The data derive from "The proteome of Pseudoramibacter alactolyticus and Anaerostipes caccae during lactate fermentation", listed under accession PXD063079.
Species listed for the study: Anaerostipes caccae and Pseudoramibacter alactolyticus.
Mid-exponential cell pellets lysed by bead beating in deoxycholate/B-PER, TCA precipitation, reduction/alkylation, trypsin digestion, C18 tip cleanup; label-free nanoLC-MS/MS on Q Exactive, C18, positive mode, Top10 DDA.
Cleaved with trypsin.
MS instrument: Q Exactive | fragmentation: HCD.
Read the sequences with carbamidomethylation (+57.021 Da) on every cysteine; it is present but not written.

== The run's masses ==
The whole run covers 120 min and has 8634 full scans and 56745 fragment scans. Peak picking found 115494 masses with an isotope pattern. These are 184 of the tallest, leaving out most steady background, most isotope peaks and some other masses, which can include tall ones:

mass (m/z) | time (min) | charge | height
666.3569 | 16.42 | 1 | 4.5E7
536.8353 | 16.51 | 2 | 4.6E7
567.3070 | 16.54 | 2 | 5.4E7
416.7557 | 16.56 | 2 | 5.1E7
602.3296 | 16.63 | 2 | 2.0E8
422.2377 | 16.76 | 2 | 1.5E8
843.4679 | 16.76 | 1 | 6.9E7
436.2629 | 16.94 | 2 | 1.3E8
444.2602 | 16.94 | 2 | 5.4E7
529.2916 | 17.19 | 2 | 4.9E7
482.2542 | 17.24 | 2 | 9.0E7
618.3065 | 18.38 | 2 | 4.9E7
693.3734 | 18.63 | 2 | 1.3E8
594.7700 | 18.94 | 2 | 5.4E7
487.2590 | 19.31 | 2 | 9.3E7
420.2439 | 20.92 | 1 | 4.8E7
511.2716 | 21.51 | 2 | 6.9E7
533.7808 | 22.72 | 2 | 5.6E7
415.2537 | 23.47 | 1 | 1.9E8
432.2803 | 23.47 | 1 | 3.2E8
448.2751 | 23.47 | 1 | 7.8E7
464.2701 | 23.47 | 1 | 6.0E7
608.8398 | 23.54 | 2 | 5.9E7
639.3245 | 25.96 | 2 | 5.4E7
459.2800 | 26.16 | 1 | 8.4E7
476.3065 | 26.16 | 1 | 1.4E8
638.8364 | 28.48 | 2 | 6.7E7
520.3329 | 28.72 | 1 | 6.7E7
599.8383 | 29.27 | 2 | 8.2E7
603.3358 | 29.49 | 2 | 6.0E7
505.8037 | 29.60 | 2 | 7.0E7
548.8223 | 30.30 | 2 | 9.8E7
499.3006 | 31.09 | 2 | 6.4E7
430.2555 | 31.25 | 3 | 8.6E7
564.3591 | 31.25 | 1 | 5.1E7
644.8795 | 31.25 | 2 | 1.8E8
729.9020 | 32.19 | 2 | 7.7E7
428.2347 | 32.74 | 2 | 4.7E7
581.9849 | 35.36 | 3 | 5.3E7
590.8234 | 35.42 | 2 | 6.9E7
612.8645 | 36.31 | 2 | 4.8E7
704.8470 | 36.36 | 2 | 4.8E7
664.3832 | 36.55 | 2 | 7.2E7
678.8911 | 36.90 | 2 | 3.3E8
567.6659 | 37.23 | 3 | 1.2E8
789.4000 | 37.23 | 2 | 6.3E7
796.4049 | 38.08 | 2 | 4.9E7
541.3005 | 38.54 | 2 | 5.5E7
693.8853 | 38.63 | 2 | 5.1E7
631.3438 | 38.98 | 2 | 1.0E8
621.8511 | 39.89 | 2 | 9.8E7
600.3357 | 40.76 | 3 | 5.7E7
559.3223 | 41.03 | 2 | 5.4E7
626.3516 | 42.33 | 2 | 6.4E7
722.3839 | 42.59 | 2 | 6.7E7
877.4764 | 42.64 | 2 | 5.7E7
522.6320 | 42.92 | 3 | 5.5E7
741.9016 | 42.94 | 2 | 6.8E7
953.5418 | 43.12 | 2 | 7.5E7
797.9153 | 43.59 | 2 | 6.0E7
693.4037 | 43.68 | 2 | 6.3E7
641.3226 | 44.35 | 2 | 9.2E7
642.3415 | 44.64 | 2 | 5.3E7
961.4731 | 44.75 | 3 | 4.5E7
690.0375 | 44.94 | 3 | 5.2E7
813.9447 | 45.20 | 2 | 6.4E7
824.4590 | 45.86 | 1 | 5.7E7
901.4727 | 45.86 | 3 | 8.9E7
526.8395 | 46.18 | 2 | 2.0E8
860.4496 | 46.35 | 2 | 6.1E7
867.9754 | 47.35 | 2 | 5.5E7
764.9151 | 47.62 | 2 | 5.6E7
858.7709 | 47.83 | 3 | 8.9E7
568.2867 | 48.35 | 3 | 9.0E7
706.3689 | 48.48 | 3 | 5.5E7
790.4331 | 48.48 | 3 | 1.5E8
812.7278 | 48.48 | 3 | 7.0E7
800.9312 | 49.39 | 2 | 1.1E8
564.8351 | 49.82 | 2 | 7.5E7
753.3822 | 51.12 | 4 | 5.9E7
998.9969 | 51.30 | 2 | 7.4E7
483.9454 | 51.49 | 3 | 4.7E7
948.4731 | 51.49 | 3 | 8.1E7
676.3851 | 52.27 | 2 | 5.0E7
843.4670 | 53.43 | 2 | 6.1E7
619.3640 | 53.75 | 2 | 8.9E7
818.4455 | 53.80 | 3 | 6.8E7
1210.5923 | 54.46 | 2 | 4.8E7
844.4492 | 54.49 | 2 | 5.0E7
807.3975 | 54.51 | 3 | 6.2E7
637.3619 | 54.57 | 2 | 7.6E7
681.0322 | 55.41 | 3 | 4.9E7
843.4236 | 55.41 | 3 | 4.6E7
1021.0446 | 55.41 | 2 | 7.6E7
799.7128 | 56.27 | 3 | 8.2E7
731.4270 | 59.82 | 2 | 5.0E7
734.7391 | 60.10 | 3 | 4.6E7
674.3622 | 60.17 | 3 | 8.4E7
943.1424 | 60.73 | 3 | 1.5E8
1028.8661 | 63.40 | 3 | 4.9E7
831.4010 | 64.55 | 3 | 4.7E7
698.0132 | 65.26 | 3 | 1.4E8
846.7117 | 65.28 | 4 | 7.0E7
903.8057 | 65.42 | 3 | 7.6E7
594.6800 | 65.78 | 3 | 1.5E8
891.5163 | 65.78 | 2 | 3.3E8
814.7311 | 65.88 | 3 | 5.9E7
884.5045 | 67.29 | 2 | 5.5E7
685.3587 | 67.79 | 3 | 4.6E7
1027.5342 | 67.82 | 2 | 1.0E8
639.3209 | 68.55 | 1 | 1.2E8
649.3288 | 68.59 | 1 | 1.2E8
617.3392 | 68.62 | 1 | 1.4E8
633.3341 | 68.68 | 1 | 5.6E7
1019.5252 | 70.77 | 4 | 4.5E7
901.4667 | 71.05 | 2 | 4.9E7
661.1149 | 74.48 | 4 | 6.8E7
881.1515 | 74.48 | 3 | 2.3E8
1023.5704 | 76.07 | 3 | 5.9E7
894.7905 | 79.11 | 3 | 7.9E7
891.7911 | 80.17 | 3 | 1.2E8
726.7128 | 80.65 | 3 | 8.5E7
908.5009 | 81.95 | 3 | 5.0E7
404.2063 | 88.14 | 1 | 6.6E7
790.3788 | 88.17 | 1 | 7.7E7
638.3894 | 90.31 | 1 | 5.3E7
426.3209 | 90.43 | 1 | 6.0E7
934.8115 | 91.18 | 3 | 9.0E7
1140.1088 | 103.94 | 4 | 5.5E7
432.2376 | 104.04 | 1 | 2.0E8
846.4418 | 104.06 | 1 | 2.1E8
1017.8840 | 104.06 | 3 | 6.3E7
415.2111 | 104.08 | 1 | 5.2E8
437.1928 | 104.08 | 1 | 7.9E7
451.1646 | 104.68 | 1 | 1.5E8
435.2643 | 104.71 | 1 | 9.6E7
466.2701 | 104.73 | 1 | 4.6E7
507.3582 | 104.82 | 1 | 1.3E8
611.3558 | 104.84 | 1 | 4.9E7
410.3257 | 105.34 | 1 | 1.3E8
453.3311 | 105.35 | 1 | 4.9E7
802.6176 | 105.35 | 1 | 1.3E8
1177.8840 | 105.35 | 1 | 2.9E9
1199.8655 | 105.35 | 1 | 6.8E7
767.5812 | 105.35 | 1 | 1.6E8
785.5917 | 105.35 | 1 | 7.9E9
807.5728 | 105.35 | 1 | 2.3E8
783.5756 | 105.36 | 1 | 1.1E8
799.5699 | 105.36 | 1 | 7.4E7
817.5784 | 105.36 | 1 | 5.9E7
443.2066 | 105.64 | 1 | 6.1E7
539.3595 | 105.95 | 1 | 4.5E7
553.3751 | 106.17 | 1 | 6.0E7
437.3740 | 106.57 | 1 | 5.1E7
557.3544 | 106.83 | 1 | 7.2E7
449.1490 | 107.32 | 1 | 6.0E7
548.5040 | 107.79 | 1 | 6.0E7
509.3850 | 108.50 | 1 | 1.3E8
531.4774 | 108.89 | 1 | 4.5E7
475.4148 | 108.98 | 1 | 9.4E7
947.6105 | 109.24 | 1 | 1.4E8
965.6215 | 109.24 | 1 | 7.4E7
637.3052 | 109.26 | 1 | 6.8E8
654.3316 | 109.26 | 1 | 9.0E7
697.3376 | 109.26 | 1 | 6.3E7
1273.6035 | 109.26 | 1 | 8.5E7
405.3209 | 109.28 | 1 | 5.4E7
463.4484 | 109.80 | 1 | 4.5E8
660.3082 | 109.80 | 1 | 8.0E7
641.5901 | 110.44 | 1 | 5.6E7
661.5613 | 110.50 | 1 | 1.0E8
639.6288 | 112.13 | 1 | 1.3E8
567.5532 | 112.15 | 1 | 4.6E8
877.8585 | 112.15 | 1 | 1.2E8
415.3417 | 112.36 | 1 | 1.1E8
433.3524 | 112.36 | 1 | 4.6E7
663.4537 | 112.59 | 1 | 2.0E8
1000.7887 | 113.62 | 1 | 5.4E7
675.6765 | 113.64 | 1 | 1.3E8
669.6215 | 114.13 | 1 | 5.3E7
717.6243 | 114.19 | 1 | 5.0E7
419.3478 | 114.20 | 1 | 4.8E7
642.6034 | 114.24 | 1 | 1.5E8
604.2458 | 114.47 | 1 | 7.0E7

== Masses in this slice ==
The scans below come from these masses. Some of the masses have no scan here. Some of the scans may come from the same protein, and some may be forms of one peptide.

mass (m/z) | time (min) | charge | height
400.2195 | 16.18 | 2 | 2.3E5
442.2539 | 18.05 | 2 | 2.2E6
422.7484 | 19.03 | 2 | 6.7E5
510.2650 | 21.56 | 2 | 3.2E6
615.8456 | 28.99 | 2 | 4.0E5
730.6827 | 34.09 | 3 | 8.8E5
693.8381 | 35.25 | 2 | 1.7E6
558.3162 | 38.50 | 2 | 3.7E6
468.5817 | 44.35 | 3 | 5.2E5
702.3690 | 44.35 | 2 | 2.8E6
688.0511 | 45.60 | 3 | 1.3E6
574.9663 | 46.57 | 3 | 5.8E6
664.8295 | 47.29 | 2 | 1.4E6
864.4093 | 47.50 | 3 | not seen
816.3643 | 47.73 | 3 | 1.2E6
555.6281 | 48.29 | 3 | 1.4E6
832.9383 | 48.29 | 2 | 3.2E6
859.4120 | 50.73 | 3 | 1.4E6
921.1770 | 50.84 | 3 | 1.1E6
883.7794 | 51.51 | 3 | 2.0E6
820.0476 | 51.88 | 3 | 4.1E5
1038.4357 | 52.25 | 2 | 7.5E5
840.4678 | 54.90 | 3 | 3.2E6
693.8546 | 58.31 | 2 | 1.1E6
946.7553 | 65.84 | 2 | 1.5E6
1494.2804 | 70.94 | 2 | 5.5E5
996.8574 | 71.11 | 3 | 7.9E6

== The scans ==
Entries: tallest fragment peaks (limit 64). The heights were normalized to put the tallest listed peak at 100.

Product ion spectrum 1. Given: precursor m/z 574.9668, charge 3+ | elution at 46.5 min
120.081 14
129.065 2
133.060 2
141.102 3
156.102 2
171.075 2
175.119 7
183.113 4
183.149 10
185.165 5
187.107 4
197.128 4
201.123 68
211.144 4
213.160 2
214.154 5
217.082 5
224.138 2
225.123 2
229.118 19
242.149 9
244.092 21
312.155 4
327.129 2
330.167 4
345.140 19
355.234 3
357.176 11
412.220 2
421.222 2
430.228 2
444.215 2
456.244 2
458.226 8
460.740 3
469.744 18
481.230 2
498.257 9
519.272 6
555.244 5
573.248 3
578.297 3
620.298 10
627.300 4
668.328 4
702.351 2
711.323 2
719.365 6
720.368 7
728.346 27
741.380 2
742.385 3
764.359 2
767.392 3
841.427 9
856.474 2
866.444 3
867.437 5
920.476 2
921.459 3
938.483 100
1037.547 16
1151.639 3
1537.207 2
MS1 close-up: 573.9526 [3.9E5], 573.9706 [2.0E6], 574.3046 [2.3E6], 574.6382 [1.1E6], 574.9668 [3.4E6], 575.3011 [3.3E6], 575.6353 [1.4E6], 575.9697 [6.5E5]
Ranking:
#1 DLTDQIVPITEHWR | 0.99
Labelled peaks: 938.483 -> y7, 201.123 -> a2, 728.346 -> y5, 244.092 -> int(DQ), 345.140 -> int(TDQ), 229.118 -> b2, 469.744 -> y7²⁺, 1037.547 -> y8, 357.176 -> int(DQI), 183.149 -> int(PI-CO), 498.257 -> y3, 841.427 -> y6, 458.226 -> int(LTDQ), 175.119 -> y1, 519.272 -> y8²⁺, 555.244 -> b5-H2O, 185.165 -> int(IV-CO), 217.082 -> int(TD), 330.167 -> b3, 627.300 -> y4, 312.155 -> b3-H2O, 197.128 -> int(VP), 668.328 -> b6-H2O, 211.144 -> int(PI), 767.392 -> b7-H2O, 573.248 -> b5, 921.459 -> y7-NH3, 460.740 -> y7-H2O²⁺, 578.297 -> int(PITEH), 920.476 -> y7-H2O, 456.244 -> int(DQIV), 421.222 -> y6²⁺, 711.323 -> y5-NH3, 327.129 -> int(TDQ-H2O), 213.160 -> int(IV), 412.220 -> y6-H2O²⁺, 481.230 -> y3-NH3
Probable second peptide in the scan: IQLVGDDLFVTNTER (3+, m/z 573.97): 242.149 -> b2, 355.234 -> b3, 620.298 -> y5, 719.365 -> y6, 741.380 -> b7

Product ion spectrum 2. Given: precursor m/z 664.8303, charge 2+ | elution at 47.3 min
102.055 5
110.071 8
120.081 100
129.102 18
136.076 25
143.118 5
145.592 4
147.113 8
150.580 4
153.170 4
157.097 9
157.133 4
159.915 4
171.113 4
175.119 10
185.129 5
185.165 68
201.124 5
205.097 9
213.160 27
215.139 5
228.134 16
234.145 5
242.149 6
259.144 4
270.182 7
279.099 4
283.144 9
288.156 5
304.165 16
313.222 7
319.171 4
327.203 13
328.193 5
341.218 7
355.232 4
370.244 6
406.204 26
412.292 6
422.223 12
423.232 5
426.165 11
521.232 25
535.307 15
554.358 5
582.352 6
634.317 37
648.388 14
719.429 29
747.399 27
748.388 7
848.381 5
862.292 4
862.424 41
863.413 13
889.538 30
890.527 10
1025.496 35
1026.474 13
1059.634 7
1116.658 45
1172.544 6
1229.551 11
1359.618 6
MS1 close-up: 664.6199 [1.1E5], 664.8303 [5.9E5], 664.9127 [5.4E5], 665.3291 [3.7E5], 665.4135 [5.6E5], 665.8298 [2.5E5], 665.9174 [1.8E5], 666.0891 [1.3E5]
Ranking:
#1 VGFYDLLDSSGR | 0.99
Labelled peaks: 120.081 -> immonium F, 862.424 -> y8, 634.317 -> y6, 1025.496 -> y9, 747.399 -> y7, 406.204 -> y4, 136.076 -> immonium Y, 521.232 -> y5, 129.102 -> a2, 304.165 -> b3, 426.165 -> int(FYD), 175.119 -> y1, 205.097 -> int(GF), 157.097 -> b2, 1172.544 -> y10, 279.099 -> int(YD), 319.171 -> y3

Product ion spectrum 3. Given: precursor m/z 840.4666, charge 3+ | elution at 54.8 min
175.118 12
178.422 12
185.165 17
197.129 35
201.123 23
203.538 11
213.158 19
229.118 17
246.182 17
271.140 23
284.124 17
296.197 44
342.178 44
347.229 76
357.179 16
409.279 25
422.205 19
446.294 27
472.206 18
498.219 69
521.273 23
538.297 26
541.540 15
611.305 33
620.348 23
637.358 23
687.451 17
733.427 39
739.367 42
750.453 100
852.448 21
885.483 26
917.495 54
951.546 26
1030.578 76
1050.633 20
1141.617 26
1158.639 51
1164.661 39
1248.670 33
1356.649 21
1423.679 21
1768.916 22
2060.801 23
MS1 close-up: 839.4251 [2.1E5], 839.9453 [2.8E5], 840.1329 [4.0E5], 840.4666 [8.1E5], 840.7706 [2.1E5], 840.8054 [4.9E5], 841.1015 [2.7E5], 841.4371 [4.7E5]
Ranking:
#1 VGNAPVVIPEGVDIQIDDQIVTVK with an M+1 precursor | 0.99
Labelled peaks: 750.453 -> b8, 1030.578 -> y9, 347.229 -> y3, 498.219 -> int(PEGVD), 917.495 -> y8, 1158.639 -> y10, 296.197 -> int(PVV), 342.178 -> b4, 733.427 -> b8-NH3, 197.129 -> int(PV), 611.305 -> int(PEGVDI), 446.294 -> y4, 1141.617 -> y10-NH3, 538.297 -> b6, 409.279 -> int(PVVI), 271.140 -> b3, 521.273 -> b6-NH3, 201.123 -> int(VT), 620.348 -> b7-NH3, 1768.916 -> y16, 422.205 -> b5-NH3, 213.158 -> int(VI), 472.206 -> int(QIDD), 185.165 -> int(VI-CO), 284.124 -> int(PEG), 246.182 -> y2, 687.451 -> y6, 229.118 -> int(DI), 357.179 -> int(DIQ)

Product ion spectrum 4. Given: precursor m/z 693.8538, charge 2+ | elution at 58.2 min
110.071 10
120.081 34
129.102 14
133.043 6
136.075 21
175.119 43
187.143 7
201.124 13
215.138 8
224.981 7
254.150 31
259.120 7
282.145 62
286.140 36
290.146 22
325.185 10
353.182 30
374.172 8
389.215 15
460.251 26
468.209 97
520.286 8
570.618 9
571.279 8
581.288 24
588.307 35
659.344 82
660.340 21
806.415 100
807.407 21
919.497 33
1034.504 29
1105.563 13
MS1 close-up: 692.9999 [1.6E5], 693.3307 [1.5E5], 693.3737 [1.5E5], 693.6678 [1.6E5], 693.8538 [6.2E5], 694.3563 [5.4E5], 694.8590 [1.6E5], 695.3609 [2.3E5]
Ranking:
#1 [Gln->pyro-Glu]-QAVADLFAQAVDR | 0.99
Labelled peaks: 806.415 -> y7, 468.209 -> b5, 659.344 -> y6, 282.145 -> b3, 175.119 -> y1, 286.140 -> int(VAD), 588.307 -> y5, 120.081 -> immonium F, 919.497 -> y8, 254.150 -> a3, 353.182 -> b4, 460.251 -> y4, 581.288 -> b6, 290.146 -> y2, 389.215 -> y3, 1105.563 -> y10, 325.185 -> a4, 571.279 -> y5-NH3

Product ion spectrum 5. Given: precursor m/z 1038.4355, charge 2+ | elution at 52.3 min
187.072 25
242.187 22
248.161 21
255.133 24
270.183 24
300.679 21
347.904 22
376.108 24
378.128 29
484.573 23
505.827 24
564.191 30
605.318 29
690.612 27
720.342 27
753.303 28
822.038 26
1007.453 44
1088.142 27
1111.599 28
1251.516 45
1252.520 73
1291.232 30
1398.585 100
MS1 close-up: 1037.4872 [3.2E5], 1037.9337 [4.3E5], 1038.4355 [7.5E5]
Ranking:
#1 DAFDDLFDESEADDELTK with an M+1 precursor | 0.90
Labelled peaks: 1398.585 -> y12, 1252.520 -> y11+i, 1251.516 -> y11, 1007.453 -> y9, 564.191 -> b5, 378.128 -> int(FDD), 605.318 -> y5, 720.342 -> y6, 187.072 -> b2, 248.161 -> y2

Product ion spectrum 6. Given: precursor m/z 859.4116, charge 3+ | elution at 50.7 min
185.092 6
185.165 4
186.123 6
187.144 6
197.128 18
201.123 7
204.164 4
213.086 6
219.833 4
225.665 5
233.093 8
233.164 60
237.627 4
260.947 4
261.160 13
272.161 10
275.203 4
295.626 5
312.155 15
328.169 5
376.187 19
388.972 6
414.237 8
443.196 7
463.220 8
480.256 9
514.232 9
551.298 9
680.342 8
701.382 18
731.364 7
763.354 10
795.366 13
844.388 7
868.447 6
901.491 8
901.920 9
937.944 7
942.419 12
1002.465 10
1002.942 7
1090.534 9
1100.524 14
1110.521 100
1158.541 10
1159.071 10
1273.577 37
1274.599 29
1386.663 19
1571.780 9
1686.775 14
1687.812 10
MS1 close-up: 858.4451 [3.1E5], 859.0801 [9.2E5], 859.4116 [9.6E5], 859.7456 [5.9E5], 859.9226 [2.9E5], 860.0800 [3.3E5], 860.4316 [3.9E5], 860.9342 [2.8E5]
Ranking:
#1 FIDPVMADN[Deamidated]GKLYPAFDEAYAAR with an M+1 precursor | 0.90
Labelled peaks: 1110.521 -> y10, 233.164 -> a2, 1273.577 -> y11, 376.187 -> b3, 1386.663 -> y12, 197.128 -> int(PV), 312.155 -> int(DPV), 1100.524 -> y20²⁺, 261.160 -> b2, 795.366 -> y7, 942.419 -> y8, 1002.465 -> y18²⁺, 1571.780 -> y14, 514.232 -> int(PVMAD), 480.256 -> y4, 551.298 -> y5, 680.342 -> y6, 414.237 -> int(N[Deamidated]GKL), 443.196 -> int(DPVM), 185.092 -> int(DP-CO), 213.086 -> int(DP), 186.123 -> int(GK), 328.169 -> int(PVM)

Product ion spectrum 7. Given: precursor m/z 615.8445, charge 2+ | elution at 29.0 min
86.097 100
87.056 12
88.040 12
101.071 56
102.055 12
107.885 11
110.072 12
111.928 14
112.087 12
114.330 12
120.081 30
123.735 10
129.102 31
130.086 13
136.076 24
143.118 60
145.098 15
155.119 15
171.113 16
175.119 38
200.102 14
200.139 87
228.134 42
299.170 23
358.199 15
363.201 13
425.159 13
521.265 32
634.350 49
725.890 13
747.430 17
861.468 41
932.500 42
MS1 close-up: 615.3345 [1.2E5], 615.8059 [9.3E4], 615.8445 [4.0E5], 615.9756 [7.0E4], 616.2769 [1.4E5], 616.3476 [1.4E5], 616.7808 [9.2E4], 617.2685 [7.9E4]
Ranking:
#1 GIQANILSASTR | 0.99
Labelled peaks: 86.097 -> immonium L/I, 200.139 -> int(NI-CO), 143.118 -> a2, 101.071 -> immonium Q, 634.350 -> y6, 932.500 -> y9, 228.134 -> int(NI), 861.468 -> y8, 175.119 -> y1, 521.265 -> y5, 299.170 -> b3, 747.430 -> y7, 171.113 -> b2, 200.102 -> int(QA), 363.201 -> y3, 87.056 -> immonium N, 112.087 -> immonium R-NH3

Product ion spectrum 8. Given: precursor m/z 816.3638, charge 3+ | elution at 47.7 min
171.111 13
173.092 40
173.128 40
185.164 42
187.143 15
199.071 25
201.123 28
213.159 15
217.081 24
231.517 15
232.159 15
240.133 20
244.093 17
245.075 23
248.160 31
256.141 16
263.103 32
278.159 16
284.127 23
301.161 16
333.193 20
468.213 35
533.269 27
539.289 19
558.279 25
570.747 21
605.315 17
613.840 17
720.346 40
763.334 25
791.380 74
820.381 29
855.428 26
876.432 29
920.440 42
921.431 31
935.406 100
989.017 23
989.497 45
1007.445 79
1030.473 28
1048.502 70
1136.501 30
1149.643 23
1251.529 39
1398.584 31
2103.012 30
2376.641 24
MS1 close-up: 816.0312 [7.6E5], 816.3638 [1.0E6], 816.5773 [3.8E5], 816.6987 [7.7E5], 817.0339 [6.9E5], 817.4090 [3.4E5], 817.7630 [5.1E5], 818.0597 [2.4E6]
Ranking:
#1 TAAKDAFDDLFDESEADDELTK with an M+1 precursor | 0.99
Labelled peaks: 935.406 -> b9, 1007.445 -> y9, 791.380 -> y7, 1048.502 -> b10, 720.346 -> y6, 173.092 -> b2, 1251.529 -> y11, 468.213 -> b9²⁺, 263.103 -> int(FD), 248.160 -> y2, 1398.584 -> y12, 1136.501 -> y10, 820.381 -> b8, 1030.473 -> b10-H2O, 199.071 -> int(ES-H2O), 558.279 -> b6, 217.081 -> int(ES), 245.075 -> int(DE), 605.315 -> y5

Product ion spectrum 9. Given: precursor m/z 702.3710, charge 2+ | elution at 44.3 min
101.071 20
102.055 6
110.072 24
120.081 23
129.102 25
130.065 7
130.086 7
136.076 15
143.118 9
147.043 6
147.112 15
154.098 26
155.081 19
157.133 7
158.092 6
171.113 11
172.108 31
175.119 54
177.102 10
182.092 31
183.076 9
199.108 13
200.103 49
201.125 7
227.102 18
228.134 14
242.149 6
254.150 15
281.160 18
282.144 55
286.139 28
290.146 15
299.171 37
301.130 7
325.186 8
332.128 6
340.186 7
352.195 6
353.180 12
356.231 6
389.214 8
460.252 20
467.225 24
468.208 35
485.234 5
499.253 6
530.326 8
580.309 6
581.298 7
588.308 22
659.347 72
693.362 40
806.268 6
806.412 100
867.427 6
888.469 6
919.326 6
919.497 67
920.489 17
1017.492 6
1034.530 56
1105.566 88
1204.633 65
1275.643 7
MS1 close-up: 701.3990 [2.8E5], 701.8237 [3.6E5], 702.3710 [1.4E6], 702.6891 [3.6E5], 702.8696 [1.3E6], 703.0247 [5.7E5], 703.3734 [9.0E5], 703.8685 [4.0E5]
Against scan 4, the neutral mass is about 17.03 Da heavier. Shared peaks include scan 4's y2, y3, y4, y5, y6, y7, y8 and y10. Shifted by that mass: scan 4's b3 to 299.171, b5 to 485.234.
Ranking:
#1 QAVADLFAQAVDR | 0.99
Labelled peaks: 806.412 -> y7, 1105.566 -> y10, 659.347 -> y6, 919.497 -> y8, 1204.633 -> y11, 1034.530 -> y9, 282.144 -> b3-NH3, 175.119 -> y1, 200.103 -> b2, 693.362 -> precursor-H2O²⁺, 299.171 -> b3, 468.208 -> b5-NH3, 182.092 -> b2-H2O, 172.108 -> a2, 286.139 -> int(VAD), 467.225 -> b5-H2O, 120.081 -> immonium F, 588.308 -> y5, 460.252 -> y4, 101.071 -> a1, 281.160 -> b3-H2O, 290.146 -> y2, 353.180 -> b4-NH3, 171.113 -> int(AV), 183.076 -> b2-NH3, 143.118 -> int(AV-CO), 389.214 -> y3, 581.298 -> b6-NH3, 352.195 -> b4-H2O, 242.149 -> int(AVA), 1017.492 -> y9-NH3, 580.309 -> b6-H2O, 158.092 -> y1-NH3, 485.234 -> b5

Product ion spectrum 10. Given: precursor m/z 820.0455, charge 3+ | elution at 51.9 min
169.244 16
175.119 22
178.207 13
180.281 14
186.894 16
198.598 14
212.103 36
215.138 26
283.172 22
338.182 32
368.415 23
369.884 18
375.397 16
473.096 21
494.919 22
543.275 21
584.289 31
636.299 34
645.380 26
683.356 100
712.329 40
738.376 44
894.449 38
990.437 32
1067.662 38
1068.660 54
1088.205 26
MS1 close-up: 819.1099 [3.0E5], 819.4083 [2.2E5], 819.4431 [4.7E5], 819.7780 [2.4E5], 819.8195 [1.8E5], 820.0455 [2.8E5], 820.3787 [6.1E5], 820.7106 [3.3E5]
Ranking:
#1 HADFIVPNITEACFMTGTDYR | 0.90
Labelled peaks: 683.356 -> b6, 712.329 -> y6, 894.449 -> b8, 990.437 -> y8, 338.182 -> y2, 584.289 -> b5, 175.119 -> y1

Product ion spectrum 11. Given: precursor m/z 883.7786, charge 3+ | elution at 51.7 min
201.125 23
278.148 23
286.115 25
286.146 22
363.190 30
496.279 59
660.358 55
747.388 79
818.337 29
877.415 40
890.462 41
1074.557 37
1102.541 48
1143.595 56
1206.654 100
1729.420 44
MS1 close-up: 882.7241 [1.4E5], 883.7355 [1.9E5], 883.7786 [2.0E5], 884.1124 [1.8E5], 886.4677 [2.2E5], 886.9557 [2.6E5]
Ranking:
#1 THQPQDAVALSEDIPWISPSISEK with an M+1 precursor | 0.60
#2 something unlisted | 0.40
Labelled peaks: 747.388 -> y7, 1143.595 -> y10, 660.358 -> y6, 877.415 -> b8, 363.190 -> y3

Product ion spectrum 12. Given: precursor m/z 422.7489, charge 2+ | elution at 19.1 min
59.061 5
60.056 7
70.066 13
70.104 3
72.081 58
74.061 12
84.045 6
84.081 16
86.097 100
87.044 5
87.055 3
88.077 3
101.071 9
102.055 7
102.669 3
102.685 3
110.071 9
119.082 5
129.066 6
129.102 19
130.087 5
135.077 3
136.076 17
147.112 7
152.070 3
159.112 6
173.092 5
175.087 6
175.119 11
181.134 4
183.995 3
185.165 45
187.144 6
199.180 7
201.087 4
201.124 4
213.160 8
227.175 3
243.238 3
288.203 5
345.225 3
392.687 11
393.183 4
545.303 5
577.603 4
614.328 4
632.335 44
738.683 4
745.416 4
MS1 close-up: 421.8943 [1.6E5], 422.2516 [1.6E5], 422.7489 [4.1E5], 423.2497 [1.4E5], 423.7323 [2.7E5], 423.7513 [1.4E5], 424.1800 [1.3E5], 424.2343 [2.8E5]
Ranking:
#1 VLSAEGIR | 0.85
#2 something unlisted | 0.15
Labelled peaks: 86.097 -> immonium L/I, 72.081 -> immonium V, 185.165 -> a2, 632.335 -> y6, 175.119 -> y1, 213.160 -> b2, 102.055 -> immonium E, 84.045 -> immonium E-H2O, 545.303 -> y5, 173.092 -> int(AE-CO), 288.203 -> y2, 201.124 -> int(LS), 614.328 -> y6-H2O, 745.416 -> y7, 201.087 -> int(AE), 345.225 -> y3

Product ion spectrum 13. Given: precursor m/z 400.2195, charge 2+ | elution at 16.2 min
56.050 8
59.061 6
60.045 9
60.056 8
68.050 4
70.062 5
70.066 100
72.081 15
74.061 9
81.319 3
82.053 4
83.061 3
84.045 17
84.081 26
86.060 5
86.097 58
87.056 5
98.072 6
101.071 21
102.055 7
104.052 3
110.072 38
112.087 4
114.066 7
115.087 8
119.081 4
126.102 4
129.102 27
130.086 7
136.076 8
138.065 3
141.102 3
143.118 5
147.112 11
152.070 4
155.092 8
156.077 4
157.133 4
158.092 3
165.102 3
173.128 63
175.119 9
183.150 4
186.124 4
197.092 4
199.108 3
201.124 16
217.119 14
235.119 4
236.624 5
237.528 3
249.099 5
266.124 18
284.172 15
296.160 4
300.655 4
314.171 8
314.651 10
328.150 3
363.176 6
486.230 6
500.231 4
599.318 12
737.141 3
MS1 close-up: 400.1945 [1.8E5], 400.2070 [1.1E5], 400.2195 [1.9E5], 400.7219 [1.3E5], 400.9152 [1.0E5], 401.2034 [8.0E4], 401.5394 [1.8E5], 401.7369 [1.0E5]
Ranking:
#1 SLLSDHK | 0.90
Labelled peaks: 173.128 -> a2, 86.097 -> immonium L/I, 110.072 -> immonium H, 129.102 -> y1-H2O, 84.081 -> immonium K-NH3, 201.124 -> b2, 284.172 -> y2, 599.318 -> y5, 147.112 -> y1, 60.045 -> a1, 130.086 -> y1-NH3, 486.230 -> y4

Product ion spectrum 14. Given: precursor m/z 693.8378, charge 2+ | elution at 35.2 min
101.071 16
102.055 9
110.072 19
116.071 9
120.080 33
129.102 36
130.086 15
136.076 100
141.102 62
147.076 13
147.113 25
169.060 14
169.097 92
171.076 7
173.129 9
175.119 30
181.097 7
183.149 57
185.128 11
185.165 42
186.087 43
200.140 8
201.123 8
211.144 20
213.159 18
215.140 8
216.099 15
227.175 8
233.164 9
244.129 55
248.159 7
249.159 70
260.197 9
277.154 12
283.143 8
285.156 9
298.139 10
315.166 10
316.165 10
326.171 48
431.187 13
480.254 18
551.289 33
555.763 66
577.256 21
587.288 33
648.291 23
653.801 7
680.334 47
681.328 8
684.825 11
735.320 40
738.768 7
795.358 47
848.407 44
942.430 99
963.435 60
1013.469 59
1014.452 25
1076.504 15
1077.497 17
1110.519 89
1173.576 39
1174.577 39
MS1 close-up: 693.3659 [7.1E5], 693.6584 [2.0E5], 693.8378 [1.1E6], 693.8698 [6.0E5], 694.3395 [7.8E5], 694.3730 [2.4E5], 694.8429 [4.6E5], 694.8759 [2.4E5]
Ranking:
#1 LYPAFDEAYAAR | 0.99
Labelled peaks: 136.076 -> immonium Y, 942.430 -> y8, 1110.519 -> y10, 249.159 -> a2, 555.763 -> y10²⁺, 1013.469 -> y9, 795.358 -> y7, 680.334 -> y6, 120.080 -> immonium F, 551.289 -> y5, 175.119 -> y1, 480.254 -> y4, 277.154 -> b2, 684.825 -> precursor-H2O²⁺, 316.165 -> int(PAF), 102.055 -> immonium E
Probable second peptide in the scan: VLPLDLSAGESER (2+, m/z 693.37): 213.159 -> b2, 577.256 -> y5, 648.291 -> y6, 735.320 -> y7, 848.407 -> y8, 963.435 -> y9, 1173.576 -> y11

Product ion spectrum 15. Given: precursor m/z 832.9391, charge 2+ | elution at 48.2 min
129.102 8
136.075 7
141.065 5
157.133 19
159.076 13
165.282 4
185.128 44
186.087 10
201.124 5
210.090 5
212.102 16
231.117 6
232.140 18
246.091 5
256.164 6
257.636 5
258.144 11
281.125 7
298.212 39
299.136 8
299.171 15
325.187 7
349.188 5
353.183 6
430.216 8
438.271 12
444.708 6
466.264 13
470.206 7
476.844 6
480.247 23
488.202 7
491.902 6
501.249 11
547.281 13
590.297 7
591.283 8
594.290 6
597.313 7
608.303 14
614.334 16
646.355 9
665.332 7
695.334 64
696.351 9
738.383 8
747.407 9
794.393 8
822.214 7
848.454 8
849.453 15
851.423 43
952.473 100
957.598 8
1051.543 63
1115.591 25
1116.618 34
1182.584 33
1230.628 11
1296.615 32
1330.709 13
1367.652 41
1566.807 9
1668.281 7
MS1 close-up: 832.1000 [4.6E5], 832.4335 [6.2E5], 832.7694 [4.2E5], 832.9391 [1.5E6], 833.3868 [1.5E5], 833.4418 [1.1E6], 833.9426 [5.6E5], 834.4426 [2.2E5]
Ranking:
#1 ALIANMVTGVSQGFEK | 0.99
Labelled peaks: 952.473 -> y9, 695.334 -> y6, 1051.543 -> y10, 185.128 -> b2, 851.423 -> y8, 1367.652 -> y13, 298.212 -> b3, 1182.584 -> y11, 1296.615 -> y12, 480.247 -> y4, 157.133 -> a2, 614.334 -> b6, 299.171 -> int(IAN), 608.303 -> y5, 159.076 -> int(TG), 466.264 -> b5-NH3, 258.144 -> y2-H2O, 186.087 -> int(AN), 129.102 -> y1-H2O, 591.283 -> y5-NH3, 794.393 -> y7, 597.313 -> b6-NH3, 590.297 -> y5-H2O, 231.117 -> int(MV), 246.091 -> int(NM), 141.065 -> int(TG-H2O), 201.124 -> int(VT)

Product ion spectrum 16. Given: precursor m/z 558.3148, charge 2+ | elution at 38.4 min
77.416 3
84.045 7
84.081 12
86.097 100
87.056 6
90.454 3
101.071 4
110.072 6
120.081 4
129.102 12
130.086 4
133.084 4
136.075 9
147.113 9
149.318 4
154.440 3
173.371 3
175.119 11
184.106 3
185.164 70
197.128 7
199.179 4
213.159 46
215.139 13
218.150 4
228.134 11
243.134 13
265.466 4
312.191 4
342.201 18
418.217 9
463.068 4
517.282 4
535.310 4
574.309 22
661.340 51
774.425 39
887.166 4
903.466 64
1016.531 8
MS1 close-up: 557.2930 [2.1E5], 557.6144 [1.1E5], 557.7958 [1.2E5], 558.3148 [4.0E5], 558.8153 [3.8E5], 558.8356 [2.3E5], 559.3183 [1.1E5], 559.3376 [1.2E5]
Ranking:
#1 VLEISGVGWR | 0.99
Labelled peaks: 86.097 -> immonium L/I, 185.164 -> a2, 903.466 -> y8, 661.340 -> y6, 213.159 -> b2, 774.425 -> y7, 574.309 -> y5, 342.201 -> b3, 215.139 -> int(LE-CO), 243.134 -> int(LE), 175.119 -> y1, 418.217 -> y3, 84.045 -> immonium E-H2O, 517.282 -> y4

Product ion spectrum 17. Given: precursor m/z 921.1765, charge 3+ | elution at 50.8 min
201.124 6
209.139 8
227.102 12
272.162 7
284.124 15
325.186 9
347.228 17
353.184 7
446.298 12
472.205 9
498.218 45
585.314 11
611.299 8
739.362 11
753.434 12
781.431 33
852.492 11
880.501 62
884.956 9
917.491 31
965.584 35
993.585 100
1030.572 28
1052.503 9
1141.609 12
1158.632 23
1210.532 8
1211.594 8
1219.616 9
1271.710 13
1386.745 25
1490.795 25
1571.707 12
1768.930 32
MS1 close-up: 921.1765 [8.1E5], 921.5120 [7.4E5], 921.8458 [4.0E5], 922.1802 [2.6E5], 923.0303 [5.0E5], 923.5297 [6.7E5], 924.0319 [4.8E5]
Ranking:
#1 SRVGNAPVVIPEGVDIQIDDQIVTVK | 0.90
Labelled peaks: 993.585 -> b10, 880.501 -> b9, 498.218 -> int(PEGVD), 965.584 -> a10, 781.431 -> b8, 1768.930 -> y16, 917.491 -> y8, 1030.572 -> y9, 1386.745 -> y12, 1490.795 -> b15, 1158.632 -> y10, 347.228 -> y3, 284.124 -> int(PEG), 1271.710 -> y11, 446.298 -> y4, 753.434 -> a8, 1141.609 -> y10-NH3, 227.102 -> int(PE), 585.314 -> b6, 472.205 -> int(QIDD), 884.956 -> y16²⁺, 611.299 -> int(PEGVDI), 201.124 -> int(VT)

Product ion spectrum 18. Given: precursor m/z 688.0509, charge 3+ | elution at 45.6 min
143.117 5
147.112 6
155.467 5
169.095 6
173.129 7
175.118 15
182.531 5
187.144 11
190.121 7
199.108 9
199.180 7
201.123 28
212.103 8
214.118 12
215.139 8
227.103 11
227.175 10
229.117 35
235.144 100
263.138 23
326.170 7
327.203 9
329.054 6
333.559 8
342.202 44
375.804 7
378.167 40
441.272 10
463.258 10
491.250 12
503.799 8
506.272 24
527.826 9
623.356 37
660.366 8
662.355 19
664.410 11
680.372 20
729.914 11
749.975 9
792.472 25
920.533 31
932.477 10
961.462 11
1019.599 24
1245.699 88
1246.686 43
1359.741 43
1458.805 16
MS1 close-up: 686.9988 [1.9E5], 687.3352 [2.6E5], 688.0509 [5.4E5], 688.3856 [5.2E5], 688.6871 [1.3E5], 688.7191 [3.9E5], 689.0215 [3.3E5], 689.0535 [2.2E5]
Ranking: no confident match

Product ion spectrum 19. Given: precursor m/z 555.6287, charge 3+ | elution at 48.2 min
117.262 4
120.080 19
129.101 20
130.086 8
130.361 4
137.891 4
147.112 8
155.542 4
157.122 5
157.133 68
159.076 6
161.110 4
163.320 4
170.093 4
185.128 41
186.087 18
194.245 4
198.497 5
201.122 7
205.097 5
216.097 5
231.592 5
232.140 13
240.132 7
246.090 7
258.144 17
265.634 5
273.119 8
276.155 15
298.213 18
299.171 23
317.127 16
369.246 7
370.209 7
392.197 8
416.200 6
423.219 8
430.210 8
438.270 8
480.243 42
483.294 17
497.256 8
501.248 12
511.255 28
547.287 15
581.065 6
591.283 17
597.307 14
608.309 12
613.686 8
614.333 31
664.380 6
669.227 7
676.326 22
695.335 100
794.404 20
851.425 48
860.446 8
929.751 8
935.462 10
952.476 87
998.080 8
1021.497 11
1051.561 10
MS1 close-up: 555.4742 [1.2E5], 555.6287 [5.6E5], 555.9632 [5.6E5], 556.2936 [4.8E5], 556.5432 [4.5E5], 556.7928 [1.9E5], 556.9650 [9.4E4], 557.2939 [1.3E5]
Same neutral mass as scan 15, in a different charge state and at about the same time. Recurring here: scan 15's b6, y4, y5, y6, y7, y8, y9 and y10.
Ranking:
#1 ALIANMVTGVSQGFEK | 0.99
Labelled peaks: 695.335 -> y6, 952.476 -> y9, 157.133 -> a2, 851.425 -> y8, 480.243 -> y4, 185.128 -> b2, 614.333 -> b6, 299.171 -> int(IAN), 129.101 -> y1-H2O, 794.404 -> y7, 120.080 -> immonium F, 298.213 -> b3, 186.087 -> int(AN), 483.294 -> b5, 591.283 -> y5-NH3, 258.144 -> y2-H2O, 317.127 -> int(ANM), 276.155 -> y2, 597.307 -> b6-NH3, 608.309 -> y5, 1051.561 -> y10, 935.462 -> y9-NH3, 423.219 -> y3, 430.210 -> int(IANM), 130.086 -> y1-NH3, 273.119 -> int(SQG), 147.112 -> y1, 201.122 -> int(VT), 369.246 -> b4, 246.090 -> int(NM), 159.076 -> int(TG), 216.097 -> int(SQ), 205.097 -> int(GF)

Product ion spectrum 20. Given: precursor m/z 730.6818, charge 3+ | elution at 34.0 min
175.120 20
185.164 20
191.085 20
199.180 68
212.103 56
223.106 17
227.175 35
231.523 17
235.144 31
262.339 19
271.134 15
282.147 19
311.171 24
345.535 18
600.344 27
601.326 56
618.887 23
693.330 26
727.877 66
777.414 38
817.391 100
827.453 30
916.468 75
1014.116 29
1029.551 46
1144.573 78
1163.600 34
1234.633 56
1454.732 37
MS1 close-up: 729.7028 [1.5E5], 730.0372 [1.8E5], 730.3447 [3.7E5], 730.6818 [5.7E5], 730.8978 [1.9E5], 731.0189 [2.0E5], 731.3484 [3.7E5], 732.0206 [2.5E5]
Ranking:
#1 MSQTAESPNVDLVTDHAAFR with an M+1 precursor | 0.90
Labelled peaks: 817.391 -> y7, 1144.573 -> y10, 916.468 -> y8, 727.877 -> y13²⁺, 212.103 -> int(PN), 601.326 -> y5, 1029.551 -> y9, 1454.732 -> y13, 311.171 -> int(PNV), 191.085 -> a2, 175.120 -> y1

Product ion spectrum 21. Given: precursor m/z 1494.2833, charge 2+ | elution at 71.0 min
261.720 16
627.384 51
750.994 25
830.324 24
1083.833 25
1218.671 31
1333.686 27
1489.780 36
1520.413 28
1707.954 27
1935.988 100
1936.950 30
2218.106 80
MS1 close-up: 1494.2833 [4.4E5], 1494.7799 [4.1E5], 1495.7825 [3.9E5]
Ranking:
#1 TIAVTVANPANPWYGVDFETTIPELIR | 0.60
#2 something unlisted | 0.40
Labelled peaks: 1935.988 -> y16, 2218.106 -> y19, 627.384 -> y5, 1489.780 -> y13, 1218.671 -> y10, 1333.686 -> y11

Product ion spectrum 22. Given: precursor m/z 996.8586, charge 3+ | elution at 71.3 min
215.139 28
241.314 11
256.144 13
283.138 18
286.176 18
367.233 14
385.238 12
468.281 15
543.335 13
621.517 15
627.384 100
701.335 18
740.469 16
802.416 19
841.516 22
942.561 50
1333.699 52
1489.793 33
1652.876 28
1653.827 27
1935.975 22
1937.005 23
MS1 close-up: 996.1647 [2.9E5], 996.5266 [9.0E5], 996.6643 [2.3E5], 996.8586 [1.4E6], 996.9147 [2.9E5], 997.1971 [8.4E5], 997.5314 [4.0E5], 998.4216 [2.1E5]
Ranking:
#1 TIAVTVANPANPWYGVDFETTIPELIR with an M+1 precursor | 0.85
#2 something unlisted | 0.15
Labelled peaks: 627.384 -> y5, 1333.699 -> y11, 942.561 -> y8, 1489.793 -> y13, 215.139 -> b2, 1935.975 -> y16, 841.516 -> y7, 283.138 -> int(ANP), 286.176 -> b3, 740.469 -> y6, 468.281 -> b5-H2O, 367.233 -> b4-H2O, 385.238 -> b4

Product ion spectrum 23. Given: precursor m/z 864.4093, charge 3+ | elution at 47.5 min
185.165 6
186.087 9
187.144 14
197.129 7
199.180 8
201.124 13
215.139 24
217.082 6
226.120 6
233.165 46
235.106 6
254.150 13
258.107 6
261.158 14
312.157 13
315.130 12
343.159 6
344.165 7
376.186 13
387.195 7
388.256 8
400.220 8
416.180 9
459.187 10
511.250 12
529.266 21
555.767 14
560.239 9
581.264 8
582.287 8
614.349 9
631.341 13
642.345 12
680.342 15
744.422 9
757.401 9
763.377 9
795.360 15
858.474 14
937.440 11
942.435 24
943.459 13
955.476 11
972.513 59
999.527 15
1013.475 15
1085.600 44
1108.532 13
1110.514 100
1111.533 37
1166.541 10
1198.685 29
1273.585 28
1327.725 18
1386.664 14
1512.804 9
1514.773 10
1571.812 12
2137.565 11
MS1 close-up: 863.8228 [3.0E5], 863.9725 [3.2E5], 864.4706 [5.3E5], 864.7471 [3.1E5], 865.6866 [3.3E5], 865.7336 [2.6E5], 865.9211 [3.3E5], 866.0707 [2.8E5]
Against scan 14, this peptide measures about 1204.55 Da heavier. Shared peaks include that scan's y6, y7, y8, y9, y10 and y10²⁺.
Ranking:
#1 FIDPVM[Oxidation]ADN[Deamidated]GKLYPAFDEAYAAR | 0.90
Labelled peaks: 1110.514 -> y10, 233.165 -> a2, 1273.585 -> y11, 942.435 -> y8, 795.360 -> y7, 680.342 -> y6, 1013.475 -> y9, 555.767 -> y10²⁺, 261.158 -> b2, 1386.664 -> y12, 312.157 -> int(DPV), 376.186 -> b3, 1108.532 -> y20²⁺, 1571.812 -> y14, 1514.773 -> y13, 416.180 -> int(DN[Deamidated]GK), 560.239 -> int(PAFDE), 344.165 -> int(PVM[Oxidation])

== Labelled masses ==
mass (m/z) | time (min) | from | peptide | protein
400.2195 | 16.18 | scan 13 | SLLSDHK | Putative cell envelope integrity inner membrane protein TolA (E6MI14)
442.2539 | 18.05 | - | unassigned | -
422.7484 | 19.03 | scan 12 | VLSAEGIR | fsa
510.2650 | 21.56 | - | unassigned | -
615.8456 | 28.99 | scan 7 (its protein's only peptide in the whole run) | GIQANILSASTR | ABC transporter, ATP-binding protein (E6MJ72) (rests on one peptide)
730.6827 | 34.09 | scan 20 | MSQTAESPNVDLVTDHAAFR with an M+1 precursor | Putative cell envelope integrity inner membrane protein TolA (E6MI14)
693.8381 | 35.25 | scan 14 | LYPAFDEAYAAR | pyridoxal kinase (E6MIB3)
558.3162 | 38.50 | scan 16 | VLEISGVGWR | rplF
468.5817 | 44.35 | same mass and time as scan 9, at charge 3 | QAVADLFAQAVDR | Putative cell envelope integrity inner membrane protein TolA (E6MI14)
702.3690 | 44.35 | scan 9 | QAVADLFAQAVDR | Putative cell envelope integrity inner membrane protein TolA (E6MI14)
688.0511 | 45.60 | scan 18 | unassigned | -
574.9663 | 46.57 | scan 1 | DLTDQIVPITEHWR | pyridoxal kinase (E6MIB3)
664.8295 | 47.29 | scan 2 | VGFYDLLDSSGR | lysS
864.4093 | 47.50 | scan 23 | FIDPVM[Oxidation]ADN[Deamidated]GKLYPAFDEAYAAR | pyridoxal kinase (E6MIB3)
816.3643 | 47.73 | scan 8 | TAAKDAFDDLFDESEADDELTK with an M+1 precursor | Putative cell envelope integrity inner membrane protein TolA (E6MI14)
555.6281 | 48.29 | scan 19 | ALIANMVTGVSQGFEK | rplF
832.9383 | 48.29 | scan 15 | ALIANMVTGVSQGFEK | rplF
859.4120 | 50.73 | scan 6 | FIDPVMADN[Deamidated]GKLYPAFDEAYAAR with an M+1 precursor | pyridoxal kinase (E6MIB3)
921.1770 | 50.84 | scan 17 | SRVGNAPVVIPEGVDIQIDDQIVTVK | rplF
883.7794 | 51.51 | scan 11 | THQPQDAVALSEDIPWISPSISEK with an M+1 precursor (uncertain) | Putative cell envelope integrity inner membrane protein TolA (E6MI14), if the peptide is right
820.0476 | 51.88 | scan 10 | HADFIVPNITEACFMTGTDYR | pyridoxal kinase (E6MIB3)
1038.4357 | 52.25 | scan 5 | DAFDDLFDESEADDELTK with an M+1 precursor | Putative cell envelope integrity inner membrane protein TolA (E6MI14)
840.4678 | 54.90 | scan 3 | VGNAPVVIPEGVDIQIDDQIVTVK with an M+1 precursor | rplF
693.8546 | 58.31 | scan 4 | [Gln->pyro-Glu]-QAVADLFAQAVDR | Putative cell envelope integrity inner membrane protein TolA (E6MI14)
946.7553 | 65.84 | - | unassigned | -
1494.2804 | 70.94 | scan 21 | TIAVTVANPANPWYGVDFETTIPELIR (uncertain) | pyridoxal kinase (E6MIB3), if the peptide is right
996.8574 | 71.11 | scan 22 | TIAVTVANPANPWYGVDFETTIPELIR with an M+1 precursor | pyridoxal kinase (E6MIB3)

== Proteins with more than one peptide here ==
- Scans 1, 6, 10, 14, 22 and 23: 5 peptides of pyridoxal kinase (HMP0721_1748, E6MIB3). These scans cover residues 53-66, 104-126, 133-153 and 247-273 of its 279 residues. Scan 21 may belong here too.
- Scans 3, 15, 16, 17 and 19: 4 peptides of Large ribosomal subunit protein uL6 (rplF, E6MHL1). These scans cover residues 2-27 and 70-95 of its 177 residues.
- Scans 4, 5, 8, 9, 13 and 20: 5 peptides of Putative cell envelope integrity inner membrane protein TolA (HMP0721_1719, E6MI14). These scans cover residues 23-29, 75-87, 380-399 and 736-757 of its 806 residues. Scan 11 may belong here too.